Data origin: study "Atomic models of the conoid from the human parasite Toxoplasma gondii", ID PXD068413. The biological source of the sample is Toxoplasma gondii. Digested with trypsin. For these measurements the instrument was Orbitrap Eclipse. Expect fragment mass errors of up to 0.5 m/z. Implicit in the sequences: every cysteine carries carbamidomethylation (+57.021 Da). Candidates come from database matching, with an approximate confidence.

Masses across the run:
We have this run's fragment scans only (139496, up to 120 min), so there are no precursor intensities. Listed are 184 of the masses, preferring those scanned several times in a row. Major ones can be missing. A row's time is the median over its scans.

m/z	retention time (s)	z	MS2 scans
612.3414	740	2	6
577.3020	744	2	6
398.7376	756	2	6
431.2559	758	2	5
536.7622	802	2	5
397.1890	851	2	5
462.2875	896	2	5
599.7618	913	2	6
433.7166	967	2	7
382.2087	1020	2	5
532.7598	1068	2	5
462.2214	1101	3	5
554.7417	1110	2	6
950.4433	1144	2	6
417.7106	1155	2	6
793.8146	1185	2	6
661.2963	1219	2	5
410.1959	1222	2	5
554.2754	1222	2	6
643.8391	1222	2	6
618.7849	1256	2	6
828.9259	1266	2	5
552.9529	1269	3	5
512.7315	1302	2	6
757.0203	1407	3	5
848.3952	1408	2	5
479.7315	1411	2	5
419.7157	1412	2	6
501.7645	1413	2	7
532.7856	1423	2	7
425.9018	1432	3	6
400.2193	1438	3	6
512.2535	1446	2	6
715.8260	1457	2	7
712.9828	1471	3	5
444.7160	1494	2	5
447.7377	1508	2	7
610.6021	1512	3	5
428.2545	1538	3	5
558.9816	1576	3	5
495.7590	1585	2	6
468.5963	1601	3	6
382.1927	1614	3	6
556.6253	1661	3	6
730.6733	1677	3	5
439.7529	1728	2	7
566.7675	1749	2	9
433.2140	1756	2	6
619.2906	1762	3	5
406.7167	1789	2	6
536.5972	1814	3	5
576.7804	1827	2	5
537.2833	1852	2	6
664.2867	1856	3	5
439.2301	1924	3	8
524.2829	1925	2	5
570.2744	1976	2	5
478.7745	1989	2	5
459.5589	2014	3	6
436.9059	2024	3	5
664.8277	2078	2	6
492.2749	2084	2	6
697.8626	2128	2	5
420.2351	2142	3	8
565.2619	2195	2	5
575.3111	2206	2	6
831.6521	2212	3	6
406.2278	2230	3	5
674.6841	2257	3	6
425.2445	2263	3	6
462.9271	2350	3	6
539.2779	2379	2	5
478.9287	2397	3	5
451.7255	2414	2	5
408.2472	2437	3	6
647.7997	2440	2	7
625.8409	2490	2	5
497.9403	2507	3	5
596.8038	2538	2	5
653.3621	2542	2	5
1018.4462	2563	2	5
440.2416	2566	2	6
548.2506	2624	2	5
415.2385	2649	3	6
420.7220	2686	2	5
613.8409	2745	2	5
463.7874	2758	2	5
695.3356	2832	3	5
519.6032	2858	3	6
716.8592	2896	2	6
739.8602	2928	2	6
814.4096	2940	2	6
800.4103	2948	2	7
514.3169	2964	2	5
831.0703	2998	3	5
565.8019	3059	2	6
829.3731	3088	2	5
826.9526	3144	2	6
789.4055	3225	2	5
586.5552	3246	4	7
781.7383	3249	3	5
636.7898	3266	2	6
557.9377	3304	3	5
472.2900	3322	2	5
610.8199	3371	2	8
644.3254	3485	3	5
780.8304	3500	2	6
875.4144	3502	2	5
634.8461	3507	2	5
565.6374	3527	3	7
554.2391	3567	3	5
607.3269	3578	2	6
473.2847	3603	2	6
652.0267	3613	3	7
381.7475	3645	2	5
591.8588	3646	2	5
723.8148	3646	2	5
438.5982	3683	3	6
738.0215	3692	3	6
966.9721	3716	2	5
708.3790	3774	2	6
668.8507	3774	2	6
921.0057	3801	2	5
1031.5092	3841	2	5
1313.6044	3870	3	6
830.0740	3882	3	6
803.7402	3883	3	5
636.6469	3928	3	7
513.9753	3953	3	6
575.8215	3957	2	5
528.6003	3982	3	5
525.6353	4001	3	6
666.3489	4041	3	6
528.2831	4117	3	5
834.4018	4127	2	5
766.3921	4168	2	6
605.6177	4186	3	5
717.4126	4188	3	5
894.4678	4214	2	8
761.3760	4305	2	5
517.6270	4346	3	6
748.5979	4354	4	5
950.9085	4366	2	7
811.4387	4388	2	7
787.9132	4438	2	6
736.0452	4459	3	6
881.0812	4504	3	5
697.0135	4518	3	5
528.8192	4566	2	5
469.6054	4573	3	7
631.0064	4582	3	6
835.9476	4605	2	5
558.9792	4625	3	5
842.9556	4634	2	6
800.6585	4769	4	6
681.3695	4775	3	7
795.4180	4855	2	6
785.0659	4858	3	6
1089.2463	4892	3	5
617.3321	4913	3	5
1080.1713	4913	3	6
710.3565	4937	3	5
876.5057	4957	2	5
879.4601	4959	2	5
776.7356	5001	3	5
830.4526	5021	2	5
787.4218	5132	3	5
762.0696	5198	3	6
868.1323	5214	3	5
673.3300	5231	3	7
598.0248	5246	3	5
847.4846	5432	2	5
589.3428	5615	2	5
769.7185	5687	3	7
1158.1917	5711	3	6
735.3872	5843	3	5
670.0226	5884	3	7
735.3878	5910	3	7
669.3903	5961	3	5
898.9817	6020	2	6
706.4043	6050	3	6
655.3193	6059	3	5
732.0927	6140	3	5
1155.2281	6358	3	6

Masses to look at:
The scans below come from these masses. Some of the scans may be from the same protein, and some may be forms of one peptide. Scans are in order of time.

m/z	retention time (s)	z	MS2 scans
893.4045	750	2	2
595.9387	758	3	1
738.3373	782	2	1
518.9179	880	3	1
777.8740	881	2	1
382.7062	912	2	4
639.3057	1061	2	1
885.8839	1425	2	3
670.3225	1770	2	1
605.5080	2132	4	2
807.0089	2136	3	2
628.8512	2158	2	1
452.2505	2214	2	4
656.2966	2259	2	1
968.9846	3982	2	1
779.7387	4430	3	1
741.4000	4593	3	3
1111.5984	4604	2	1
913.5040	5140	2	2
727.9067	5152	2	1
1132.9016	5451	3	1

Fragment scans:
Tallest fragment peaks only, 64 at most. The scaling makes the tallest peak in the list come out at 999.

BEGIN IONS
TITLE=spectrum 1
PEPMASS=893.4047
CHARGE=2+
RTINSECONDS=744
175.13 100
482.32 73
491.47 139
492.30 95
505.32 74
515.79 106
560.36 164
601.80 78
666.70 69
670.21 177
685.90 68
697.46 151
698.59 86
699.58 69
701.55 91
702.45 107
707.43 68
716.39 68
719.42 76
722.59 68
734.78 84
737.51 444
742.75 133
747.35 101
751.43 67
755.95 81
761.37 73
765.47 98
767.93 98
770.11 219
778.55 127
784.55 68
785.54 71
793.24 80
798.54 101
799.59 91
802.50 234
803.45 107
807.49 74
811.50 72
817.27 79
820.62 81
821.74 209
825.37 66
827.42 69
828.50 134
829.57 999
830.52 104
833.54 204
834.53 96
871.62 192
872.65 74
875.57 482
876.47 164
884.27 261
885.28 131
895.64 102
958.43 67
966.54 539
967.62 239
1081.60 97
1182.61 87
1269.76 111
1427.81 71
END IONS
Candidate: TEQGTSTDPATHAQGER, near certain, 99%
Source protein: Uncharacterized protein (TGME49_209680, S8GKF2)
What each peak is: 175.13 = y1 +R, 560.36 = y5, 697.46 = y6 +H, 798.54 = y7 +T, 966.54 = y9 +PA, 1081.60 = y10 +D, 1182.61 = y11 +T, 1269.76 = y12 +S, 685.90 = y13(2+) +T, 1427.81 = y14 +G, 778.55 = y15(2+) +Q, 820.62 = b8, 802.50 = b8-H2O, 698.59 = y6 M+1, 967.62 = y9 M+1

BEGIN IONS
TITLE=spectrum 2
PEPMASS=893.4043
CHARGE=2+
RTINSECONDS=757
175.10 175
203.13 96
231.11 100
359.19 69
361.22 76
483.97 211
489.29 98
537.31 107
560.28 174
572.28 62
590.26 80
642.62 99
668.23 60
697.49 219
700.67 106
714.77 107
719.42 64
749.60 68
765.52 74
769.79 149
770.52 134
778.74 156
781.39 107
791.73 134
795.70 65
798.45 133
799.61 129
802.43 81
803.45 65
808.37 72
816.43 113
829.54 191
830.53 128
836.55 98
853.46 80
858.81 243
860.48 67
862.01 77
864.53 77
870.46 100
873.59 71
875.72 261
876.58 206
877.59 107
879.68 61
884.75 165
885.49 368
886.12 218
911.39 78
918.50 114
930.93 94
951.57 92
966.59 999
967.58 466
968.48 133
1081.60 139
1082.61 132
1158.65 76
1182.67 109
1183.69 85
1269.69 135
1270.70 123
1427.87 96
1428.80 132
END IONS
Same precursor as scan 1 and at about the same time. Shared peaks include scan 1's y5, y6, y7, y9, y10, y11, y12 and y14.
Candidate: TEQGTSTDPATHAQGER, near certain, 99%
Source protein: Uncharacterized protein (TGME49_209680, S8GKF2)
What each peak is: 175.10 = y1 +R, 361.22 = y3 +GE, 489.29 = y4 +Q, 560.28 = y5 +A, 697.49 = y6 +H, 798.45 = y7 +T, 966.59 = y9 +PA, 483.97 = y9(2+), 1081.60 = y10 +D, 1182.67 = y11 +T, 1269.69 = y12 +S, 1427.87 = y14 +GT, 231.11 = b2 +TE, 359.19 = b3 +Q, 781.39 = y7-NH3, 802.43 = b8-H2O, 203.13 = a2, 884.75 = precursor-H2O(2+), 967.58 = y9 M+1, 1183.69 = y11 M+1, 1270.70 = y12 M+1

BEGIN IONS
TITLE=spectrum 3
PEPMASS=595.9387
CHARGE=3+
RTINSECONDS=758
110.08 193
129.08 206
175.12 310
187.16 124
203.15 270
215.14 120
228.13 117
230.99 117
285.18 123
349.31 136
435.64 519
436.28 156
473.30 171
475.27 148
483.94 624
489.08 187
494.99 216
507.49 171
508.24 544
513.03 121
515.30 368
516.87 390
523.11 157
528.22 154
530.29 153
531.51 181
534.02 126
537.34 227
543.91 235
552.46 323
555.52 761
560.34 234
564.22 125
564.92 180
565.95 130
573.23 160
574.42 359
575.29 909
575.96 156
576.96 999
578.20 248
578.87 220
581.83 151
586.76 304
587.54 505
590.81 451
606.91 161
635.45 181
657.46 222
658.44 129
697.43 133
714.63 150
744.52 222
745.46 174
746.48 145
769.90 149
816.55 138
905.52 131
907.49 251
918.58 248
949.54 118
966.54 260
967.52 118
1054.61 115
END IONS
Same neutral mass as scan 2, in a different charge state and at about the same time. Recurring here: scan 2's b2, y1, y4, y5, y6, y9 and y9(2+).
Candidate: TEQGTSTDPATHAQGER, near certain, 99%
Source protein: Uncharacterized protein (TGME49_209680, S8GKF2)
What each peak is: 175.12 = y1 +R, 489.08 = y4 +QGE, 560.34 = y5 +A, 697.43 = y6 +H, 349.31 = y6(2+), 435.64 = y8(2+) +AT, 966.54 = y9 +P, 483.94 = y9(2+), 635.45 = y12(2+) +STD, 714.63 = y14(2+) +GT, 230.99 = b2 +TE, 494.99 = b10(2+), 203.15 = a2, 110.08 = imm H, 967.52 = y9 M+1

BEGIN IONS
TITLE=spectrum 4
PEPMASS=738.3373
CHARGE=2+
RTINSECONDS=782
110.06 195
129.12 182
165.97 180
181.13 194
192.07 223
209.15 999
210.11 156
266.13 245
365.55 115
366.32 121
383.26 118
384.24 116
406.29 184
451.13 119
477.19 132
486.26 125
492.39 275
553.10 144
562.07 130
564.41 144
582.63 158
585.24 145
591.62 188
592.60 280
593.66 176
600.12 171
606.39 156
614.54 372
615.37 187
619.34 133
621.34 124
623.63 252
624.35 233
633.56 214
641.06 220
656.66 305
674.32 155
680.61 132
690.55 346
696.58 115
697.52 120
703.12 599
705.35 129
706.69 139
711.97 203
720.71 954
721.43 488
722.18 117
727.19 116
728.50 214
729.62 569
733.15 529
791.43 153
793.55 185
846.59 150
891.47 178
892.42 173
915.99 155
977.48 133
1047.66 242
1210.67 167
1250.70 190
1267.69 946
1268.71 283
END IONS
Candidate: AHGYGVYNHADGSK, near certain, 99%
Source protein: Phosphatidylinositol-4-phosphate 5-kinase, putative (TGME49_245710, A0A125YN20)
What each peak is: 406.29 = y4, 477.19 = y5 +A, 614.54 = y6 +H, 728.50 = y7 +N, 891.47 = y8 +Y, 1047.66 = y10 +GV, 1210.67 = y11 +Y, 1267.69 = y12 +G, 703.12 = y13(2+) +H, 209.15 = b2 +AH, 266.13 = b3 +G, 486.26 = b5 +YG, 585.24 = b6 +V, 129.12 = y1-H2O, 1250.70 = y12-NH3, 181.13 = a2, 729.62 = precursor-H2O(2+), 110.06 = imm H, 615.37 = y6 M+1, 1268.71 = y12 M+1

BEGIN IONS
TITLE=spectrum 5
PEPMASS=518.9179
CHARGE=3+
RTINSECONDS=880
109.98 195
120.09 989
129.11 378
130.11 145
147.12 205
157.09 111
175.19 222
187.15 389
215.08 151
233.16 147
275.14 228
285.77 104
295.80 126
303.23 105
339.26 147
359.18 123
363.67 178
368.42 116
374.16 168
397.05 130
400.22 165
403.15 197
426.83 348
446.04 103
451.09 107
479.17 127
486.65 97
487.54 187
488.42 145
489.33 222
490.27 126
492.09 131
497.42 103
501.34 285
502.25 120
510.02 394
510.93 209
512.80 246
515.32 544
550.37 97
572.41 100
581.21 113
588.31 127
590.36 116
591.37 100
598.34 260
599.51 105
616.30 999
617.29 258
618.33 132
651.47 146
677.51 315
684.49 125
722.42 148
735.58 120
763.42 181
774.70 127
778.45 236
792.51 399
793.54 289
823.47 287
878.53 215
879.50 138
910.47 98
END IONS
Candidate: NREDTFDSTDVKK, near certain, 99%
Source protein: Uncharacterized protein (TGME49_209680, S8GKF2)
What each peak is: 147.12 = y1 +K, 275.14 = y2 +K, 489.33 = y4 +DV, 590.36 = y5 +T, 677.51 = y6 +S, 339.26 = y6(2+), 792.51 = y7 +D, 397.05 = y7(2+), 400.22 = b3 +NRE, 515.32 = b4 +D, 616.30 = b5 +T, 763.42 = b6 +F, 129.11 = y1-H2O, 572.41 = y5-H2O, 598.34 = b5-H2O, 588.31 = a5, 120.09 = imm F, 599.51 = b5-H2O M+1, 617.29 = b5 M+1

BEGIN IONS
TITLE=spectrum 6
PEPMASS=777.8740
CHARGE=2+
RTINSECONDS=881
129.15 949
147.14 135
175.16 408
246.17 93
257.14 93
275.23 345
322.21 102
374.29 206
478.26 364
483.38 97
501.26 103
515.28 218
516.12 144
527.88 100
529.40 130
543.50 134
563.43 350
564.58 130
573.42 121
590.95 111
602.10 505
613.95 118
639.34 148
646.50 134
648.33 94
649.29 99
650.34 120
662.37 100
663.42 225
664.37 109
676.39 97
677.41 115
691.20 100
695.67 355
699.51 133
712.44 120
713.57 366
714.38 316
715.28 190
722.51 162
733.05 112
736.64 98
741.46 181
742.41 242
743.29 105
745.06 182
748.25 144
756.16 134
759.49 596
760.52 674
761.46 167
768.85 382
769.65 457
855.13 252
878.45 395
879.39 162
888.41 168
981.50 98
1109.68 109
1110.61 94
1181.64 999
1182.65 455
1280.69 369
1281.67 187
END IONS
Same neutral mass as scan 5, in a different charge state and at about the same time. The peaks in common include that scan's b4, y1, y2 and y6.
Candidate: NREDTFDSTDVKK, near certain, 99%
Source protein: Uncharacterized protein (TGME49_209680, S8GKF2)
What each peak is: 147.14 = y1 +K, 275.23 = y2 +K, 374.29 = y3 +V, 677.41 = y6 +STD, 515.28 = b4, 878.45 = b7 +TFD, 483.38 = b8(2+) +S, 1181.64 = b10 +TD, 1280.69 = b11 +V, 129.15 = y1-H2O, 573.42 = y5-NH3, 768.85 = precursor-H2O(2+), 879.39 = b7 M+1, 1182.65 = b10 M+1, 1281.67 = b11 M+1

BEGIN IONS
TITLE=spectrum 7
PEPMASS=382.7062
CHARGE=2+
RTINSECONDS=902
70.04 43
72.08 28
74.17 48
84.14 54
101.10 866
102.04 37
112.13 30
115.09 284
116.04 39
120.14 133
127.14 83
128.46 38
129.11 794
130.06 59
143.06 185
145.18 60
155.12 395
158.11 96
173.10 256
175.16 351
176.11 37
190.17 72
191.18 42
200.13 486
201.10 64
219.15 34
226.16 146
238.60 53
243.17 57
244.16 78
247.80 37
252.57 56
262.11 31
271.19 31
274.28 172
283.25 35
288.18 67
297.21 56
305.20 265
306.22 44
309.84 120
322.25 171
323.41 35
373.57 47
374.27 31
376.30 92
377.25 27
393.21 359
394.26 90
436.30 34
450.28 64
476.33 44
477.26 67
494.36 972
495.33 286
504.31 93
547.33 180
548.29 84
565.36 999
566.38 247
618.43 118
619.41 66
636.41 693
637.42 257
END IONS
Candidate: GAAATAFR, near certain, 99%
Source protein: Uncharacterized protein (TGME49_218940, S8G8Q0)
What each peak is: 175.16 = y1 +R, 322.25 = y2 +F, 393.21 = y3 +A, 494.36 = y4 +T, 565.36 = y5 +A, 283.25 = y5(2+), 636.41 = y6 +A, 129.11 = b2 +GA, 200.13 = b3 +A, 271.19 = b4 +A, 158.11 = y1-NH3, 305.20 = y2-NH3, 376.30 = y3-NH3, 476.33 = y4-H2O, 477.26 = y4-NH3, 547.33 = y5-H2O, 618.43 = y6-H2O, 309.84 = y6-H2O(2+), 101.10 = a2, 243.17 = a4, 120.14 = imm F, 377.25 = y3-NH3 M+1, 394.26 = y3 M+1, 495.33 = y4 M+1, 566.38 = y5 M+1, 637.42 = y6 M+1

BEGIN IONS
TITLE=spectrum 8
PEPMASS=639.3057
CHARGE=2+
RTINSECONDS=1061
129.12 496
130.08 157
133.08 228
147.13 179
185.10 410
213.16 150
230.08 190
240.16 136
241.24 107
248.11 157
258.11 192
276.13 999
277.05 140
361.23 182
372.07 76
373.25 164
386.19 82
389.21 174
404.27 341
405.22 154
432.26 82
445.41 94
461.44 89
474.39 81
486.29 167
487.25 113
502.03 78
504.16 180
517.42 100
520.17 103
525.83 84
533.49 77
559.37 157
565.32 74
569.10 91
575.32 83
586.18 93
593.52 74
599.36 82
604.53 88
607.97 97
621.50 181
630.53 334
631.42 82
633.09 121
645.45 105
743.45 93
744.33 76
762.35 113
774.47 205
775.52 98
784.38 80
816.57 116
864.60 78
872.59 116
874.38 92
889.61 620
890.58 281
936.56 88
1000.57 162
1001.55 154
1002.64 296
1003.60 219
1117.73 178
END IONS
Candidate: CDIDEQIKEK, near certain, 99%
Source protein: Uncharacterized protein (TGME49_218940, S8G8Q0)
What each peak is: 147.13 = y1 +K, 404.27 = y3 +KE, 517.42 = y4 +I, 645.45 = y5 +Q, 774.47 = y6 +E, 889.61 = y7 +D, 445.41 = y7(2+), 1002.64 = y8 +I, 1117.73 = y9 +D, 559.37 = y9(2+), 389.21 = b3 +CDI, 504.16 = b4 +D, 874.38 = b7 +EQI, 129.12 = y1-H2O, 258.11 = b2-H2O, 486.29 = b4-H2O, 133.08 = a1, 248.11 = a2, 361.23 = a3, 276.13 = b2 or y2, 630.53 = precursor-H2O(2+), 775.52 = y6 M+1, 890.58 = y7 M+1, 1003.60 = y8 M+1

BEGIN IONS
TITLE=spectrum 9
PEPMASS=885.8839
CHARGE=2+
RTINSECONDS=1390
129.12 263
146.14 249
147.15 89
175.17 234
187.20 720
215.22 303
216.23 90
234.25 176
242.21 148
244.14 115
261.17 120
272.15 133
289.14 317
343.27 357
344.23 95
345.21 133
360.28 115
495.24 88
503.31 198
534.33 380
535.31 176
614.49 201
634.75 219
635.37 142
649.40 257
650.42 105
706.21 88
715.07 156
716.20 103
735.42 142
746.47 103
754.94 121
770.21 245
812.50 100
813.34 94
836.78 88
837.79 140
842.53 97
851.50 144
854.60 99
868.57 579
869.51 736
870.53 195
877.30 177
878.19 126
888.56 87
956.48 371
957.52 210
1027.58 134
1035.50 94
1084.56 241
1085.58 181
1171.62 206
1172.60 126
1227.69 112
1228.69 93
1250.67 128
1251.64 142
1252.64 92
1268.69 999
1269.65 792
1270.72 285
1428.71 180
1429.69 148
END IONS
Candidate: unknown

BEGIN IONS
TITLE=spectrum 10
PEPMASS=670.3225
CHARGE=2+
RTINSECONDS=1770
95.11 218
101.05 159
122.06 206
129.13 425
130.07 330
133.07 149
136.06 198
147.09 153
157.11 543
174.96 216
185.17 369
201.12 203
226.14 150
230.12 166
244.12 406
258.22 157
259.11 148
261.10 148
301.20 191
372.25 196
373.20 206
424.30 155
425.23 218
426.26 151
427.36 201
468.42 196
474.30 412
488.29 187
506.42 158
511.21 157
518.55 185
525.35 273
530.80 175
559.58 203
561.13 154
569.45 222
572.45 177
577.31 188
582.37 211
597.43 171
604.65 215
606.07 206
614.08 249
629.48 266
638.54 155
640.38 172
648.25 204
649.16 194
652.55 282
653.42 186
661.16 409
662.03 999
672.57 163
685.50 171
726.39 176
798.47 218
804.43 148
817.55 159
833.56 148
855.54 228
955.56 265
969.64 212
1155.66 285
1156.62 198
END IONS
Candidate: IAAETEEAFSGSK, near certain, 98%
Source protein: Uncharacterized protein (TGME49_211460, A0A125YMI0)
What each peak is: 147.09 = y1 +K, 525.35 = y5, 955.56 = y9, 1155.66 = y11 +AE, 614.08 = y12(2+) +A, 185.17 = b2 +IA, 129.13 = y1-H2O, 468.42 = b5-H2O, 597.43 = b6-H2O, 726.39 = b7-H2O, 157.11 = a2, 661.16 = precursor-H2O(2+), 1156.62 = y11 M+1

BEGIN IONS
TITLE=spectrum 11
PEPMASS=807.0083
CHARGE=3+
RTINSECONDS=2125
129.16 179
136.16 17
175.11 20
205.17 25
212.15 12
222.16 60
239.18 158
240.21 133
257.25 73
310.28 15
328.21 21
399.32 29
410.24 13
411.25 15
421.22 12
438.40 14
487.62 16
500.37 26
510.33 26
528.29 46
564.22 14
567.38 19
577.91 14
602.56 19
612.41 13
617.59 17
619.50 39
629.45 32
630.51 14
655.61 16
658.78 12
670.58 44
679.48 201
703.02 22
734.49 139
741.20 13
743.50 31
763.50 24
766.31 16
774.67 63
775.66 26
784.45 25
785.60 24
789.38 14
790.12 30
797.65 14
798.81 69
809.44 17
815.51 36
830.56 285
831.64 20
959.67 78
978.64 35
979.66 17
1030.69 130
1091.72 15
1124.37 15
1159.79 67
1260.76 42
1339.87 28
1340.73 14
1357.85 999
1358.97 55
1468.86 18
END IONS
Candidate: ATSM(ox)DHGM(ox)QYSSIYWETSHR, very likely, 90%
Source protein: Uncharacterized protein (TGME49_218940, S8G8Q0)
What each peak is: 399.32 = y3 +SHR, 500.37 = y4 +T, 629.45 = y5 +E, 815.51 = y6 +W, 978.64 = y7 +Y, 630.51 = y5 M+1, 979.66 = y7 M+1

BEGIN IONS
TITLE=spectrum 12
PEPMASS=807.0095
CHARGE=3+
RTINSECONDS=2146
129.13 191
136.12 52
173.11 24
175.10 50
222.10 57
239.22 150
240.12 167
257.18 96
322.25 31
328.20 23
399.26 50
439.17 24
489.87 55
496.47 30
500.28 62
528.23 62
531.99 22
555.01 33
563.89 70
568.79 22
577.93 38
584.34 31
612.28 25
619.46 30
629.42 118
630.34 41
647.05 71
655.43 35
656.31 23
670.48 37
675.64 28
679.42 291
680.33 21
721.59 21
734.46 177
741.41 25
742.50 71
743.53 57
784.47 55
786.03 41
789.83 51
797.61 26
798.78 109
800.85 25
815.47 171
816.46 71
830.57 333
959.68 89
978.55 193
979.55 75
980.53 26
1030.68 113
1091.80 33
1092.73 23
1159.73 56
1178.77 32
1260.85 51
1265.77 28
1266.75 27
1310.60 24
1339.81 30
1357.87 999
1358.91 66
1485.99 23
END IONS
The same precursor as scan 11 and at about the same time. Recurring here: scan 11's y3, y4, y5, y6 and y7.
Candidate: ATSM(ox)DHGM(ox)QYSSIYWETSHR, near certain, 99%
Source protein: Uncharacterized protein (TGME49_218940, S8G8Q0)
What each peak is: 175.10 = y1 +R, 399.26 = y3 +SH, 500.28 = y4 +T, 629.42 = y5 +E, 815.47 = y6 +W, 978.55 = y7 +Y, 489.87 = y7(2+), 1091.80 = y8 +I, 1178.77 = y9 +S, 1265.77 = y10 +S, 173.11 = b2 +AT, 496.47 = b9(2+), 577.93 = b10(2+) +Y, 721.59 = b13(2+) +SSI, 1310.60 = b12-H2O, 136.12 = imm Y, 630.34 = y5 M+1, 816.46 = y6 M+1, 979.55 = y7 M+1, 1092.73 = y8 M+1, 1266.75 = y10 M+1

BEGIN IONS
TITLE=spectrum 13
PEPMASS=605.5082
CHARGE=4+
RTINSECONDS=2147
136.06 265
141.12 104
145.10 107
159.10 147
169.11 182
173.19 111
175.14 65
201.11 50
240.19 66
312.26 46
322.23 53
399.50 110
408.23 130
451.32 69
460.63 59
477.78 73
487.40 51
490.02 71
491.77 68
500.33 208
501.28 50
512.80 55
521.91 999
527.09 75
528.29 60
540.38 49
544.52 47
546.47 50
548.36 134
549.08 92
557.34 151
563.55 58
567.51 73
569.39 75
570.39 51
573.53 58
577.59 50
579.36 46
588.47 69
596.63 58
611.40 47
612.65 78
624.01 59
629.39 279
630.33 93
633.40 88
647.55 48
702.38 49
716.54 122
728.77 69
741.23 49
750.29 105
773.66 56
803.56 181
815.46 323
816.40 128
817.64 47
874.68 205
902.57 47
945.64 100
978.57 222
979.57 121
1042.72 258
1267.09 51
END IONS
The same neutral mass as scan 11, at another charge and at about the same time. The peaks in common include scan 11's y4, y5, y6 and y7.
Candidate: ATSM(ox)DHGM(ox)QYSSIYWETSHR, near certain, 99%
Source protein: Uncharacterized protein (TGME49_218940, S8G8Q0)
What each peak is: 175.14 = y1 +R, 312.26 = y2 +H, 500.33 = y4 +TS, 629.39 = y5 +E, 815.46 = y6 +W, 408.23 = y6(2+), 978.57 = y7 +Y, 546.47 = y8(2+) +I, 633.40 = y10(2+) +SS, 173.19 = b2 +AT, 611.40 = y5-H2O, 145.10 = a2, 136.06 = imm Y, 159.10 = imm W, 501.28 = y4 M+1, 630.33 = y5 M+1, 816.40 = y6 M+1, 979.57 = y7 M+1

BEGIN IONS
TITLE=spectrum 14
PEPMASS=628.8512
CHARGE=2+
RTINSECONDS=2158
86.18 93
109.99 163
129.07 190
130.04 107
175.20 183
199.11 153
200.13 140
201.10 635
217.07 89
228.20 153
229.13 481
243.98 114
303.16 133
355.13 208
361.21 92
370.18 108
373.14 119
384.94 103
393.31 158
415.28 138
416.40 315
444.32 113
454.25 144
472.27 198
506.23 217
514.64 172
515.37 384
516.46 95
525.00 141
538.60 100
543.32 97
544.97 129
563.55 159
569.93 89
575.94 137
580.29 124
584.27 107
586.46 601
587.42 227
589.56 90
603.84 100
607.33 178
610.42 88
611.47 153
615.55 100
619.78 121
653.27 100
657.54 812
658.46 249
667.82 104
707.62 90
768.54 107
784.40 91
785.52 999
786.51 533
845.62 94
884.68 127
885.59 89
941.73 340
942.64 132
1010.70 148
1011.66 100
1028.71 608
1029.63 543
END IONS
Candidate: VESGVQAAVLQR, near certain, 99%
Source protein: AP complex subunit sigma (TGME49_313450, A0A125YFX4)
What each peak is: 175.20 = y1 +R, 303.16 = y2 +Q, 416.40 = y3 +L, 515.37 = y4 +V, 586.46 = y5 +A, 657.54 = y6 +A, 785.52 = y7 +Q, 393.31 = y7(2+), 884.68 = y8 +V, 941.73 = y9 +G, 1028.71 = y10 +S, 229.13 = b2 +VE, 373.14 = b4 +SG, 472.27 = b5 +V, 768.54 = y7-NH3, 1010.70 = y10-H2O, 454.25 = b5-H2O, 201.10 = a2, 444.32 = a5, 619.78 = precursor-H2O(2+), 86.18 = imm L/I, 516.46 = y4 M+1, 587.42 = y5 M+1, 658.46 = y6 M+1, 786.51 = y7 M+1, 885.59 = y8 M+1, 942.64 = y9 M+1

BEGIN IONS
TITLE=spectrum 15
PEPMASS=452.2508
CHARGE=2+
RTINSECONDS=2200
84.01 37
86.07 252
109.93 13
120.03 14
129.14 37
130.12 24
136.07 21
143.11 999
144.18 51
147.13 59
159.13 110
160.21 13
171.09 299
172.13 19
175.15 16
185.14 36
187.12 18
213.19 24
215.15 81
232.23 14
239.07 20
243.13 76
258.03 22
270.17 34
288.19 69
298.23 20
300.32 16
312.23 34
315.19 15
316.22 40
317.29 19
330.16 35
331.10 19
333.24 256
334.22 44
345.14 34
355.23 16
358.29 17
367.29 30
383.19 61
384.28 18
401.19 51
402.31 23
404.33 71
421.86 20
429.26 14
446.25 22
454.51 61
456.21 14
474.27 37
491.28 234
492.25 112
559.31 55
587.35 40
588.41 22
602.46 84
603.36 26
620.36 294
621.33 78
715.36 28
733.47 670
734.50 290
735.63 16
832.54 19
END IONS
Candidate: AVLESAWK, near certain, 99%
Source protein: Uncharacterized protein (TGME49_218940, S8G8Q0)
What each peak is: 147.13 = y1 +K, 333.24 = y2 +W, 404.33 = y3 +A, 491.28 = y4 +S, 620.36 = y5 +E, 733.47 = y6 +L, 367.29 = y6(2+), 171.09 = b2 +AV, 129.14 = y1-H2O, 316.22 = y2-NH3, 474.27 = y4-NH3, 715.36 = y6-H2O, 143.11 = a2, 86.07 = imm L/I, 159.13 = imm W, 621.33 = y5 M+1, 734.50 = y6 M+1

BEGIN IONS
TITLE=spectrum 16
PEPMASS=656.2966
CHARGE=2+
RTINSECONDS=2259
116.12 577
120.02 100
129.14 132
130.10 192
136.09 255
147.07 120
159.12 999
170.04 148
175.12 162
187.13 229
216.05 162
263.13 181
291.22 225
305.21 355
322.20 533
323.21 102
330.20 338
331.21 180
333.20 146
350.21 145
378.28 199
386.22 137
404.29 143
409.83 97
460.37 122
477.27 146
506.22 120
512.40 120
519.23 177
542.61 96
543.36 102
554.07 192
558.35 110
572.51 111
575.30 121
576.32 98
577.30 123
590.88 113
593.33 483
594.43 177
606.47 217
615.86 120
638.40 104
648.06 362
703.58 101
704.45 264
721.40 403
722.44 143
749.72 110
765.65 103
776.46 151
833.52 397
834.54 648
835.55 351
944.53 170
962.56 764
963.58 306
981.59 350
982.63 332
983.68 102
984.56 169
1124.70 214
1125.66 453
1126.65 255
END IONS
Candidate: WYEGGLSDQEK, near certain, 99%
Source protein: AP complex subunit sigma (TGME49_313450, A0A125YFX4)
What each peak is: 147.07 = y1 +K, 404.29 = y3 +QE, 519.23 = y4 +D, 606.47 = y5 +S, 776.46 = y7 +GL, 833.52 = y8 +G, 962.56 = y9 +E, 1125.66 = y10 +Y, 350.21 = b2 +WY, 593.33 = b5 +EGG, 129.14 = y1-H2O, 944.53 = y9-H2O, 575.30 = b5-H2O, 322.20 = a2, 136.09 = imm Y, 594.43 = b5 M+1, 963.58 = y9 M+1, 1126.65 = y10 M+1

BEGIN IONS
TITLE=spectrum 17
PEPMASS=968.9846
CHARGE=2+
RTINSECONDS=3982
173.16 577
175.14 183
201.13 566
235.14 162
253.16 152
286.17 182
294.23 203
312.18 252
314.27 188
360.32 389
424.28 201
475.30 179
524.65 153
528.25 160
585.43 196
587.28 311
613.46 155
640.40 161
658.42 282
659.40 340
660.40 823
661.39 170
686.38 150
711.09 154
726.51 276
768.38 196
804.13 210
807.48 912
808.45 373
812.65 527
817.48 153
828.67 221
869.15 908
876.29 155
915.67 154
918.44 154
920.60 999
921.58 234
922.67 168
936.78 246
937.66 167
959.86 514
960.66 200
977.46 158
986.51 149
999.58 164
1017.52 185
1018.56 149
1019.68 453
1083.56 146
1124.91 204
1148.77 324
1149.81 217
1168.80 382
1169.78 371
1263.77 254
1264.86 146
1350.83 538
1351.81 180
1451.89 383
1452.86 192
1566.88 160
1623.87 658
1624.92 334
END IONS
Candidate: SLIGDTSDEVIFGQDGKR, near certain, 99%
Source protein: Phosphatidylinositol-4-phosphate 5-kinase, putative (TGME49_245710, A0A125YN20)
What each peak is: 175.14 = y1 +R, 360.32 = y3 +GK, 475.30 = y4 +D, 660.40 = y6 +GQ, 807.48 = y7 +F, 920.60 = y8 +I, 1019.68 = y9 +V, 1148.77 = y10 +E, 1263.77 = y11 +D, 1350.83 = y12 +S, 1451.89 = y13 +T, 726.51 = y13(2+), 1566.88 = y14 +D, 1623.87 = y15 +G, 812.65 = y15(2+), 869.15 = y16(2+) +I, 201.13 = b2 +SL, 314.27 = b3 +I, 587.28 = b6 +GDT, 918.44 = b9 +SDE, 1017.52 = b10 +V, 585.43 = y5-H2O, 999.58 = b10-H2O, 173.16 = a2, 286.17 = a3 or y2-NH3, 959.86 = precursor-H2O(2+), 661.39 = y6 M+1, 808.45 = y7 M+1, 921.58 = y8 M+1, 1018.56 = b10 M+1, 1149.81 = y10 M+1, 1264.86 = y11 M+1, 1351.81 = y12 M+1, 1452.86 = y13 M+1, 1624.92 = y15 M+1

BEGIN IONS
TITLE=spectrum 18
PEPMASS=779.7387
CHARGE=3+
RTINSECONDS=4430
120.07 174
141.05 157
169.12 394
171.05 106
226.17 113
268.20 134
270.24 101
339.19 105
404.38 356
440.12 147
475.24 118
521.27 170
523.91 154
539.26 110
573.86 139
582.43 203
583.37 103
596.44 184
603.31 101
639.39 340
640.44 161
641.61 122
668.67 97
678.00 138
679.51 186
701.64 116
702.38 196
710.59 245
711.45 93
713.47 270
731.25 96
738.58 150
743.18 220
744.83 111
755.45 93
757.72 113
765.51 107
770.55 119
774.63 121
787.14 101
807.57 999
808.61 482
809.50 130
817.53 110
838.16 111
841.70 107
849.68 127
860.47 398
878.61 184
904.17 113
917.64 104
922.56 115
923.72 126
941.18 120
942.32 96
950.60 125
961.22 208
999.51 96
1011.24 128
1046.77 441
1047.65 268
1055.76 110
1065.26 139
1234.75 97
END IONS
Candidate: GFAASSFPAVPASTPAAPAGPPGGVR, near certain, 99%
Source protein: SPOC domain-containing protein (TGME49_224720, S8G5M4)
What each peak is: 582.43 = y6, 639.39 = y7 +G, 710.59 = y8 +A, 807.57 = y9 +P, 404.38 = y9(2+), 878.61 = y10 +A, 440.12 = y10(2+), 1046.77 = y12 +PA, 523.91 = y12(2+), 1234.75 = y14 +ST, 787.14 = y18(2+), 521.27 = b6, 765.51 = b8 +FP, 860.47 = y10-H2O, 917.64 = b10-H2O, 120.07 = imm F, 583.37 = y6 M+1, 640.44 = y7 M+1, 711.45 = y8 M+1, 808.61 = y9 M+1, 1047.65 = y12 M+1

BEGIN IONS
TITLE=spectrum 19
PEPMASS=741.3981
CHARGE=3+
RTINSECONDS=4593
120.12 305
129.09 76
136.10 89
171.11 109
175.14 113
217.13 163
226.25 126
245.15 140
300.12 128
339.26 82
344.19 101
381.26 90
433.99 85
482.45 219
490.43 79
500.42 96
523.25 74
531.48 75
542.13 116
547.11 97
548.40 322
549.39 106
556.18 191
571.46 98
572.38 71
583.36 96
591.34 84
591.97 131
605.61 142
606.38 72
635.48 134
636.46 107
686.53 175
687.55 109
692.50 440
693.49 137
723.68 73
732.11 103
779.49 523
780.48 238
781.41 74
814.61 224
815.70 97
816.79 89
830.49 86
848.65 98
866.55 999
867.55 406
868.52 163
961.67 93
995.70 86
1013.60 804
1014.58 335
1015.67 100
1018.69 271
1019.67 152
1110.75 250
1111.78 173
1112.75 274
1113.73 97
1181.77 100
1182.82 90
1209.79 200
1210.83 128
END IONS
Candidate: LPKPVTTEPFVFSSGSPYIR, near certain, 99%
Source protein: Uncharacterized protein (TGME49_218940, S8G8Q0)
What each peak is: 175.14 = y1 +R, 226.25 = y3(2+) +YI, 548.40 = y4 +P, 635.48 = y5 +S, 692.50 = y6 +G, 779.49 = y7 +S, 1013.60 = y9 +FS, 1112.75 = y10 +V, 339.26 = b3 +LPK, 482.45 = b9(2+), 1110.75 = b10 +F, 556.18 = b10(2+), 1209.79 = b11 +V, 605.61 = b11(2+), 531.48 = y4-NH3, 547.11 = b10-H2O(2+), 433.99 = b8(2+) or y8(2+), 848.65 = b8-H2O or y8-H2O, 866.55 = y8 or b8, 120.12 = imm F, 136.10 = imm Y, 549.39 = y4 M+1, 693.49 = y6 M+1, 780.48 = y7 M+1, 1014.58 = y9 M+1, 1111.78 = b10 M+1, 1113.73 = y10 M+1, 1210.83 = b11 M+1

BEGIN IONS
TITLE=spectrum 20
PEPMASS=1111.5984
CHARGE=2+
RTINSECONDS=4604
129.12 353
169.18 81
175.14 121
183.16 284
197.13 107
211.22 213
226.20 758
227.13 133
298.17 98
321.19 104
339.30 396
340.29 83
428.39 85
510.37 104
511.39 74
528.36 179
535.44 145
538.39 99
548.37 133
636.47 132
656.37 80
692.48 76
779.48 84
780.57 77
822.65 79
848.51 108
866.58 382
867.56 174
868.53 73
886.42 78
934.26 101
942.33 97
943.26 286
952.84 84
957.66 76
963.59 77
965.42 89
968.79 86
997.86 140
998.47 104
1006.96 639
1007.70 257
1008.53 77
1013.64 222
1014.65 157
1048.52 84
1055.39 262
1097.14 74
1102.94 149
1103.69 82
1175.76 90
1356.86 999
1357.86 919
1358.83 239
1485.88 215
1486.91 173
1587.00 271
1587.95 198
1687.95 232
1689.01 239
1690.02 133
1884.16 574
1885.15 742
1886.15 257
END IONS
Same neutral mass as scan 19, in a different charge state and at about the same time. Recurring here: scan 19's b3, y1, y4, y6, y7 and y9.
Candidate: LPKPVTTEPFVFSSGSPYIR, near certain, 99%
Source protein: Uncharacterized protein (TGME49_218940, S8G8Q0)
What each peak is: 175.14 = y1 +R, 548.37 = y4 +PYI, 692.48 = y6 +GS, 779.48 = y7 +S, 1013.64 = y9 +FS, 1356.86 = y12 +PFV, 1485.88 = y13 +E, 1587.00 = y14 +T, 1687.95 = y15 +T, 1884.16 = y17 +PV, 1006.96 = y18(2+) +K, 1055.39 = y19(2+) +P, 211.22 = b2 +LP, 339.30 = b3 +K, 535.44 = b5 +PV, 636.47 = b6 +T, 963.59 = b9 +TEP, 997.86 = y18-H2O(2+), 183.16 = a2, 848.51 = y8-H2O or b8-H2O, 866.58 = y8 or b8, 1102.94 = precursor-H2O(2+), 1014.65 = y9 M+1, 1357.86 = y12 M+1, 1486.91 = y13 M+1, 1689.01 = y15 M+1, 1885.15 = y17 M+1

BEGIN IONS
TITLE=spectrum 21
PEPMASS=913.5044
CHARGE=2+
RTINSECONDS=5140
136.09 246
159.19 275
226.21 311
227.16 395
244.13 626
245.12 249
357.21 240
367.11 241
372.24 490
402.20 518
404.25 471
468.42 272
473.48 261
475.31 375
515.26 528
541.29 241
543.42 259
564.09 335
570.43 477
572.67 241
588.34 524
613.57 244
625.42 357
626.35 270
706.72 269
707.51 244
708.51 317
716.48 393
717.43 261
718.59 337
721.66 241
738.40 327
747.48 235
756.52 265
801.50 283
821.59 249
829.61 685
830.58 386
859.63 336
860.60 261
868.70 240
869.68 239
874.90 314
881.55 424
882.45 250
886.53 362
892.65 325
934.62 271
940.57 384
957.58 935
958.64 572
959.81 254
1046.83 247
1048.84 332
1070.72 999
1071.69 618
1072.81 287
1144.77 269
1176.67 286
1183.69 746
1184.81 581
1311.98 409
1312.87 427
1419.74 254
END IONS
Candidate: SANELQLLQLQLAGAEK, near certain, 99%
Source protein: Uncharacterized protein (TGME49_209680, S8GKF2)
What each peak is: 404.25 = y4, 475.31 = y5 +A, 588.34 = y6 +L, 716.48 = y7 +Q, 829.61 = y8 +L, 957.58 = y9 +Q, 1070.72 = y10 +L, 1183.69 = y11 +L, 1311.98 = y12 +Q, 159.19 = b2 +SA, 402.20 = b4 +NE, 515.26 = b5 +L, 756.52 = b7 +QL, 625.42 = b6-H2O, 738.40 = b7-H2O, 830.58 = y8 M+1, 958.64 = y9 M+1, 1071.69 = y10 M+1, 1184.81 = y11 M+1

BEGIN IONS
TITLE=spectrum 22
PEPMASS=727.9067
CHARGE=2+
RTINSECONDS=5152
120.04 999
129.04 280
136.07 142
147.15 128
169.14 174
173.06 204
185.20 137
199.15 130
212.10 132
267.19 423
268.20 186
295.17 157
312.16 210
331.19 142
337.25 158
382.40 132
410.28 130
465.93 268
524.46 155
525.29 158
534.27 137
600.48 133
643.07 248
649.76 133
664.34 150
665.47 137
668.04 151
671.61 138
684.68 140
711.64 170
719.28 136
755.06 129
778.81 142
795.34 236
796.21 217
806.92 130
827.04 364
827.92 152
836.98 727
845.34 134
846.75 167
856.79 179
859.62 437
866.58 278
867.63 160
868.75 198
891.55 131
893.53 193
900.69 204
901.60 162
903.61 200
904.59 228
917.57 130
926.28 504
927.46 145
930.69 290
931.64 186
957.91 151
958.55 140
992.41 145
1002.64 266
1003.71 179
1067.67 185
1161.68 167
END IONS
Candidate: IGPNAVYAFVLYK, toss-up, 55%
Source protein: SPOC domain-containing protein (TGME49_224720, S8G5M4), if the peptide is right
What each peak is: 147.15 = y1 +K, 903.61 = y7, 1002.64 = y8 +V, 643.07 = y11(2+) +PNA, 671.61 = y12(2+) +G, 382.40 = b4, 534.27 = b6-H2O, 719.28 = precursor-H2O(2+), 120.04 = imm F, 136.07 = imm Y, 1003.71 = y8 M+1

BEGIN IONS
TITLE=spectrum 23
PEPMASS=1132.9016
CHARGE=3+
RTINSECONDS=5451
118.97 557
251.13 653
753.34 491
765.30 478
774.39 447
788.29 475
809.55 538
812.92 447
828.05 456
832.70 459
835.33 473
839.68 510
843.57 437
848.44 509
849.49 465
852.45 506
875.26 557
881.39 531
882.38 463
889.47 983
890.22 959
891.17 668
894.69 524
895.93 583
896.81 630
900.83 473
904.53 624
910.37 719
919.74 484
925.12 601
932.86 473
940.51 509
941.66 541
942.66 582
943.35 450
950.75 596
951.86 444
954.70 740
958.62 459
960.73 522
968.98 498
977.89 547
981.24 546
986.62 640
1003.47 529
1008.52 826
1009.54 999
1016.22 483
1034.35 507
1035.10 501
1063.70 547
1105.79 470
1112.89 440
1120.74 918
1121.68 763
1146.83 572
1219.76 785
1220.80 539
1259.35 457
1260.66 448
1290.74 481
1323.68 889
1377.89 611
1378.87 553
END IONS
Candidate: LPANQQSAPTPAM(ox)PTANAAAVSAVGSSWAWTLGR with an M+1 precursor, likely, 70%
Source protein: SPOC domain-containing protein (TGME49_224720, S8G5M4), if the peptide is right
What each peak is: 1063.70 = y9, 1120.74 = y10 +G, 1219.76 = y11 +V, 1290.74 = y12 +A, 1377.89 = y13 +S, 1008.52 = b10, 1105.79 = b11 +P, 1323.68 = b13 +AM(ox), 925.12 = b19(2+), 960.73 = b20(2+) +A, 889.47 = y7 or b18(2+), 1121.68 = y10 M+1, 1220.80 = y11 M+1, 1378.87 = y13 M+1

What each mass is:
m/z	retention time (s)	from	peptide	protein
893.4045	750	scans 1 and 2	TEQGTSTDPATHAQGER	Uncharacterized protein (S8GKF2)
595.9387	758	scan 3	TEQGTSTDPATHAQGER	Uncharacterized protein (S8GKF2)
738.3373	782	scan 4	AHGYGVYNHADGSK	Phosphatidylinositol-4-phosphate 5-kinase, putative (A0A125YN20)
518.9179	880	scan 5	NREDTFDSTDVKK	Uncharacterized protein (S8GKF2)
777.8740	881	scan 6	NREDTFDSTDVKK	Uncharacterized protein (S8GKF2)
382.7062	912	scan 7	GAAATAFR	Uncharacterized protein (S8G8Q0)
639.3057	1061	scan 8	CDIDEQIKEK	Uncharacterized protein (S8G8Q0)
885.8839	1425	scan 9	unassigned	-
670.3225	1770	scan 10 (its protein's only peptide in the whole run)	IAAETEEAFSGSK	Uncharacterized protein (A0A125YMI0) (rests on one peptide)
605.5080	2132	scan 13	ATSM(ox)DHGM(ox)QYSSIYWETSHR	Uncharacterized protein (S8G8Q0)
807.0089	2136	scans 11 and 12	ATSM(ox)DHGM(ox)QYSSIYWETSHR	Uncharacterized protein (S8G8Q0)
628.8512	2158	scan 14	VESGVQAAVLQR	AP complex subunit sigma (A0A125YFX4)
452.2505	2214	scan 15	AVLESAWK	Uncharacterized protein (S8G8Q0)
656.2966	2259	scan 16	WYEGGLSDQEK	AP complex subunit sigma (A0A125YFX4)
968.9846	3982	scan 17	SLIGDTSDEVIFGQDGKR	Phosphatidylinositol-4-phosphate 5-kinase, putative (A0A125YN20)
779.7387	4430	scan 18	GFAASSFPAVPASTPAAPAGPPGGVR	SPOC domain-containing protein (S8G5M4)
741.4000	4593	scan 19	LPKPVTTEPFVFSSGSPYIR	Uncharacterized protein (S8G8Q0)
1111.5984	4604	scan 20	LPKPVTTEPFVFSSGSPYIR	Uncharacterized protein (S8G8Q0)
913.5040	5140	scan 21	SANELQLLQLQLAGAEK	Uncharacterized protein (S8GKF2)
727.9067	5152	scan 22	IGPNAVYAFVLYK (uncertain)	SPOC domain-containing protein (S8G5M4), if the peptide is right
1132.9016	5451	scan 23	LPANQQSAPTPAM(ox)PTANAAAVSAVGSSWAWTLGR with an M+1 precursor (uncertain)	SPOC domain-containing protein (S8G5M4), if the peptide is right

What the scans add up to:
- Scans 1, 2, 3, 5, 6 and 21: 3 peptides of Uncharacterized protein (TGME49_209680, S8GKF2). These scans cover residues 169-181, 441-457 and 533-549 of its 595 residues.
- Scans 4 and 17: 2 peptides of Phosphatidylinositol-4-phosphate 5-kinase, putative (TGME49_245710, A0A125YN20). These scans cover residues 9-26 and 104-117 of its 273 residues.
- Scans 7, 8, 11, 12, 13, 15, 19 and 20: 5 peptides of Uncharacterized protein (TGME49_218940, S8G8Q0). These scans cover residues 162-181, 209-228 and 275-300 of its 325 residues.
- Scans 14 and 16: 2 peptides of AP complex subunit sigma (TGME49_313450, A0A125YFX4). These scans cover residues 19-29 and 32-43 of its 143 residues.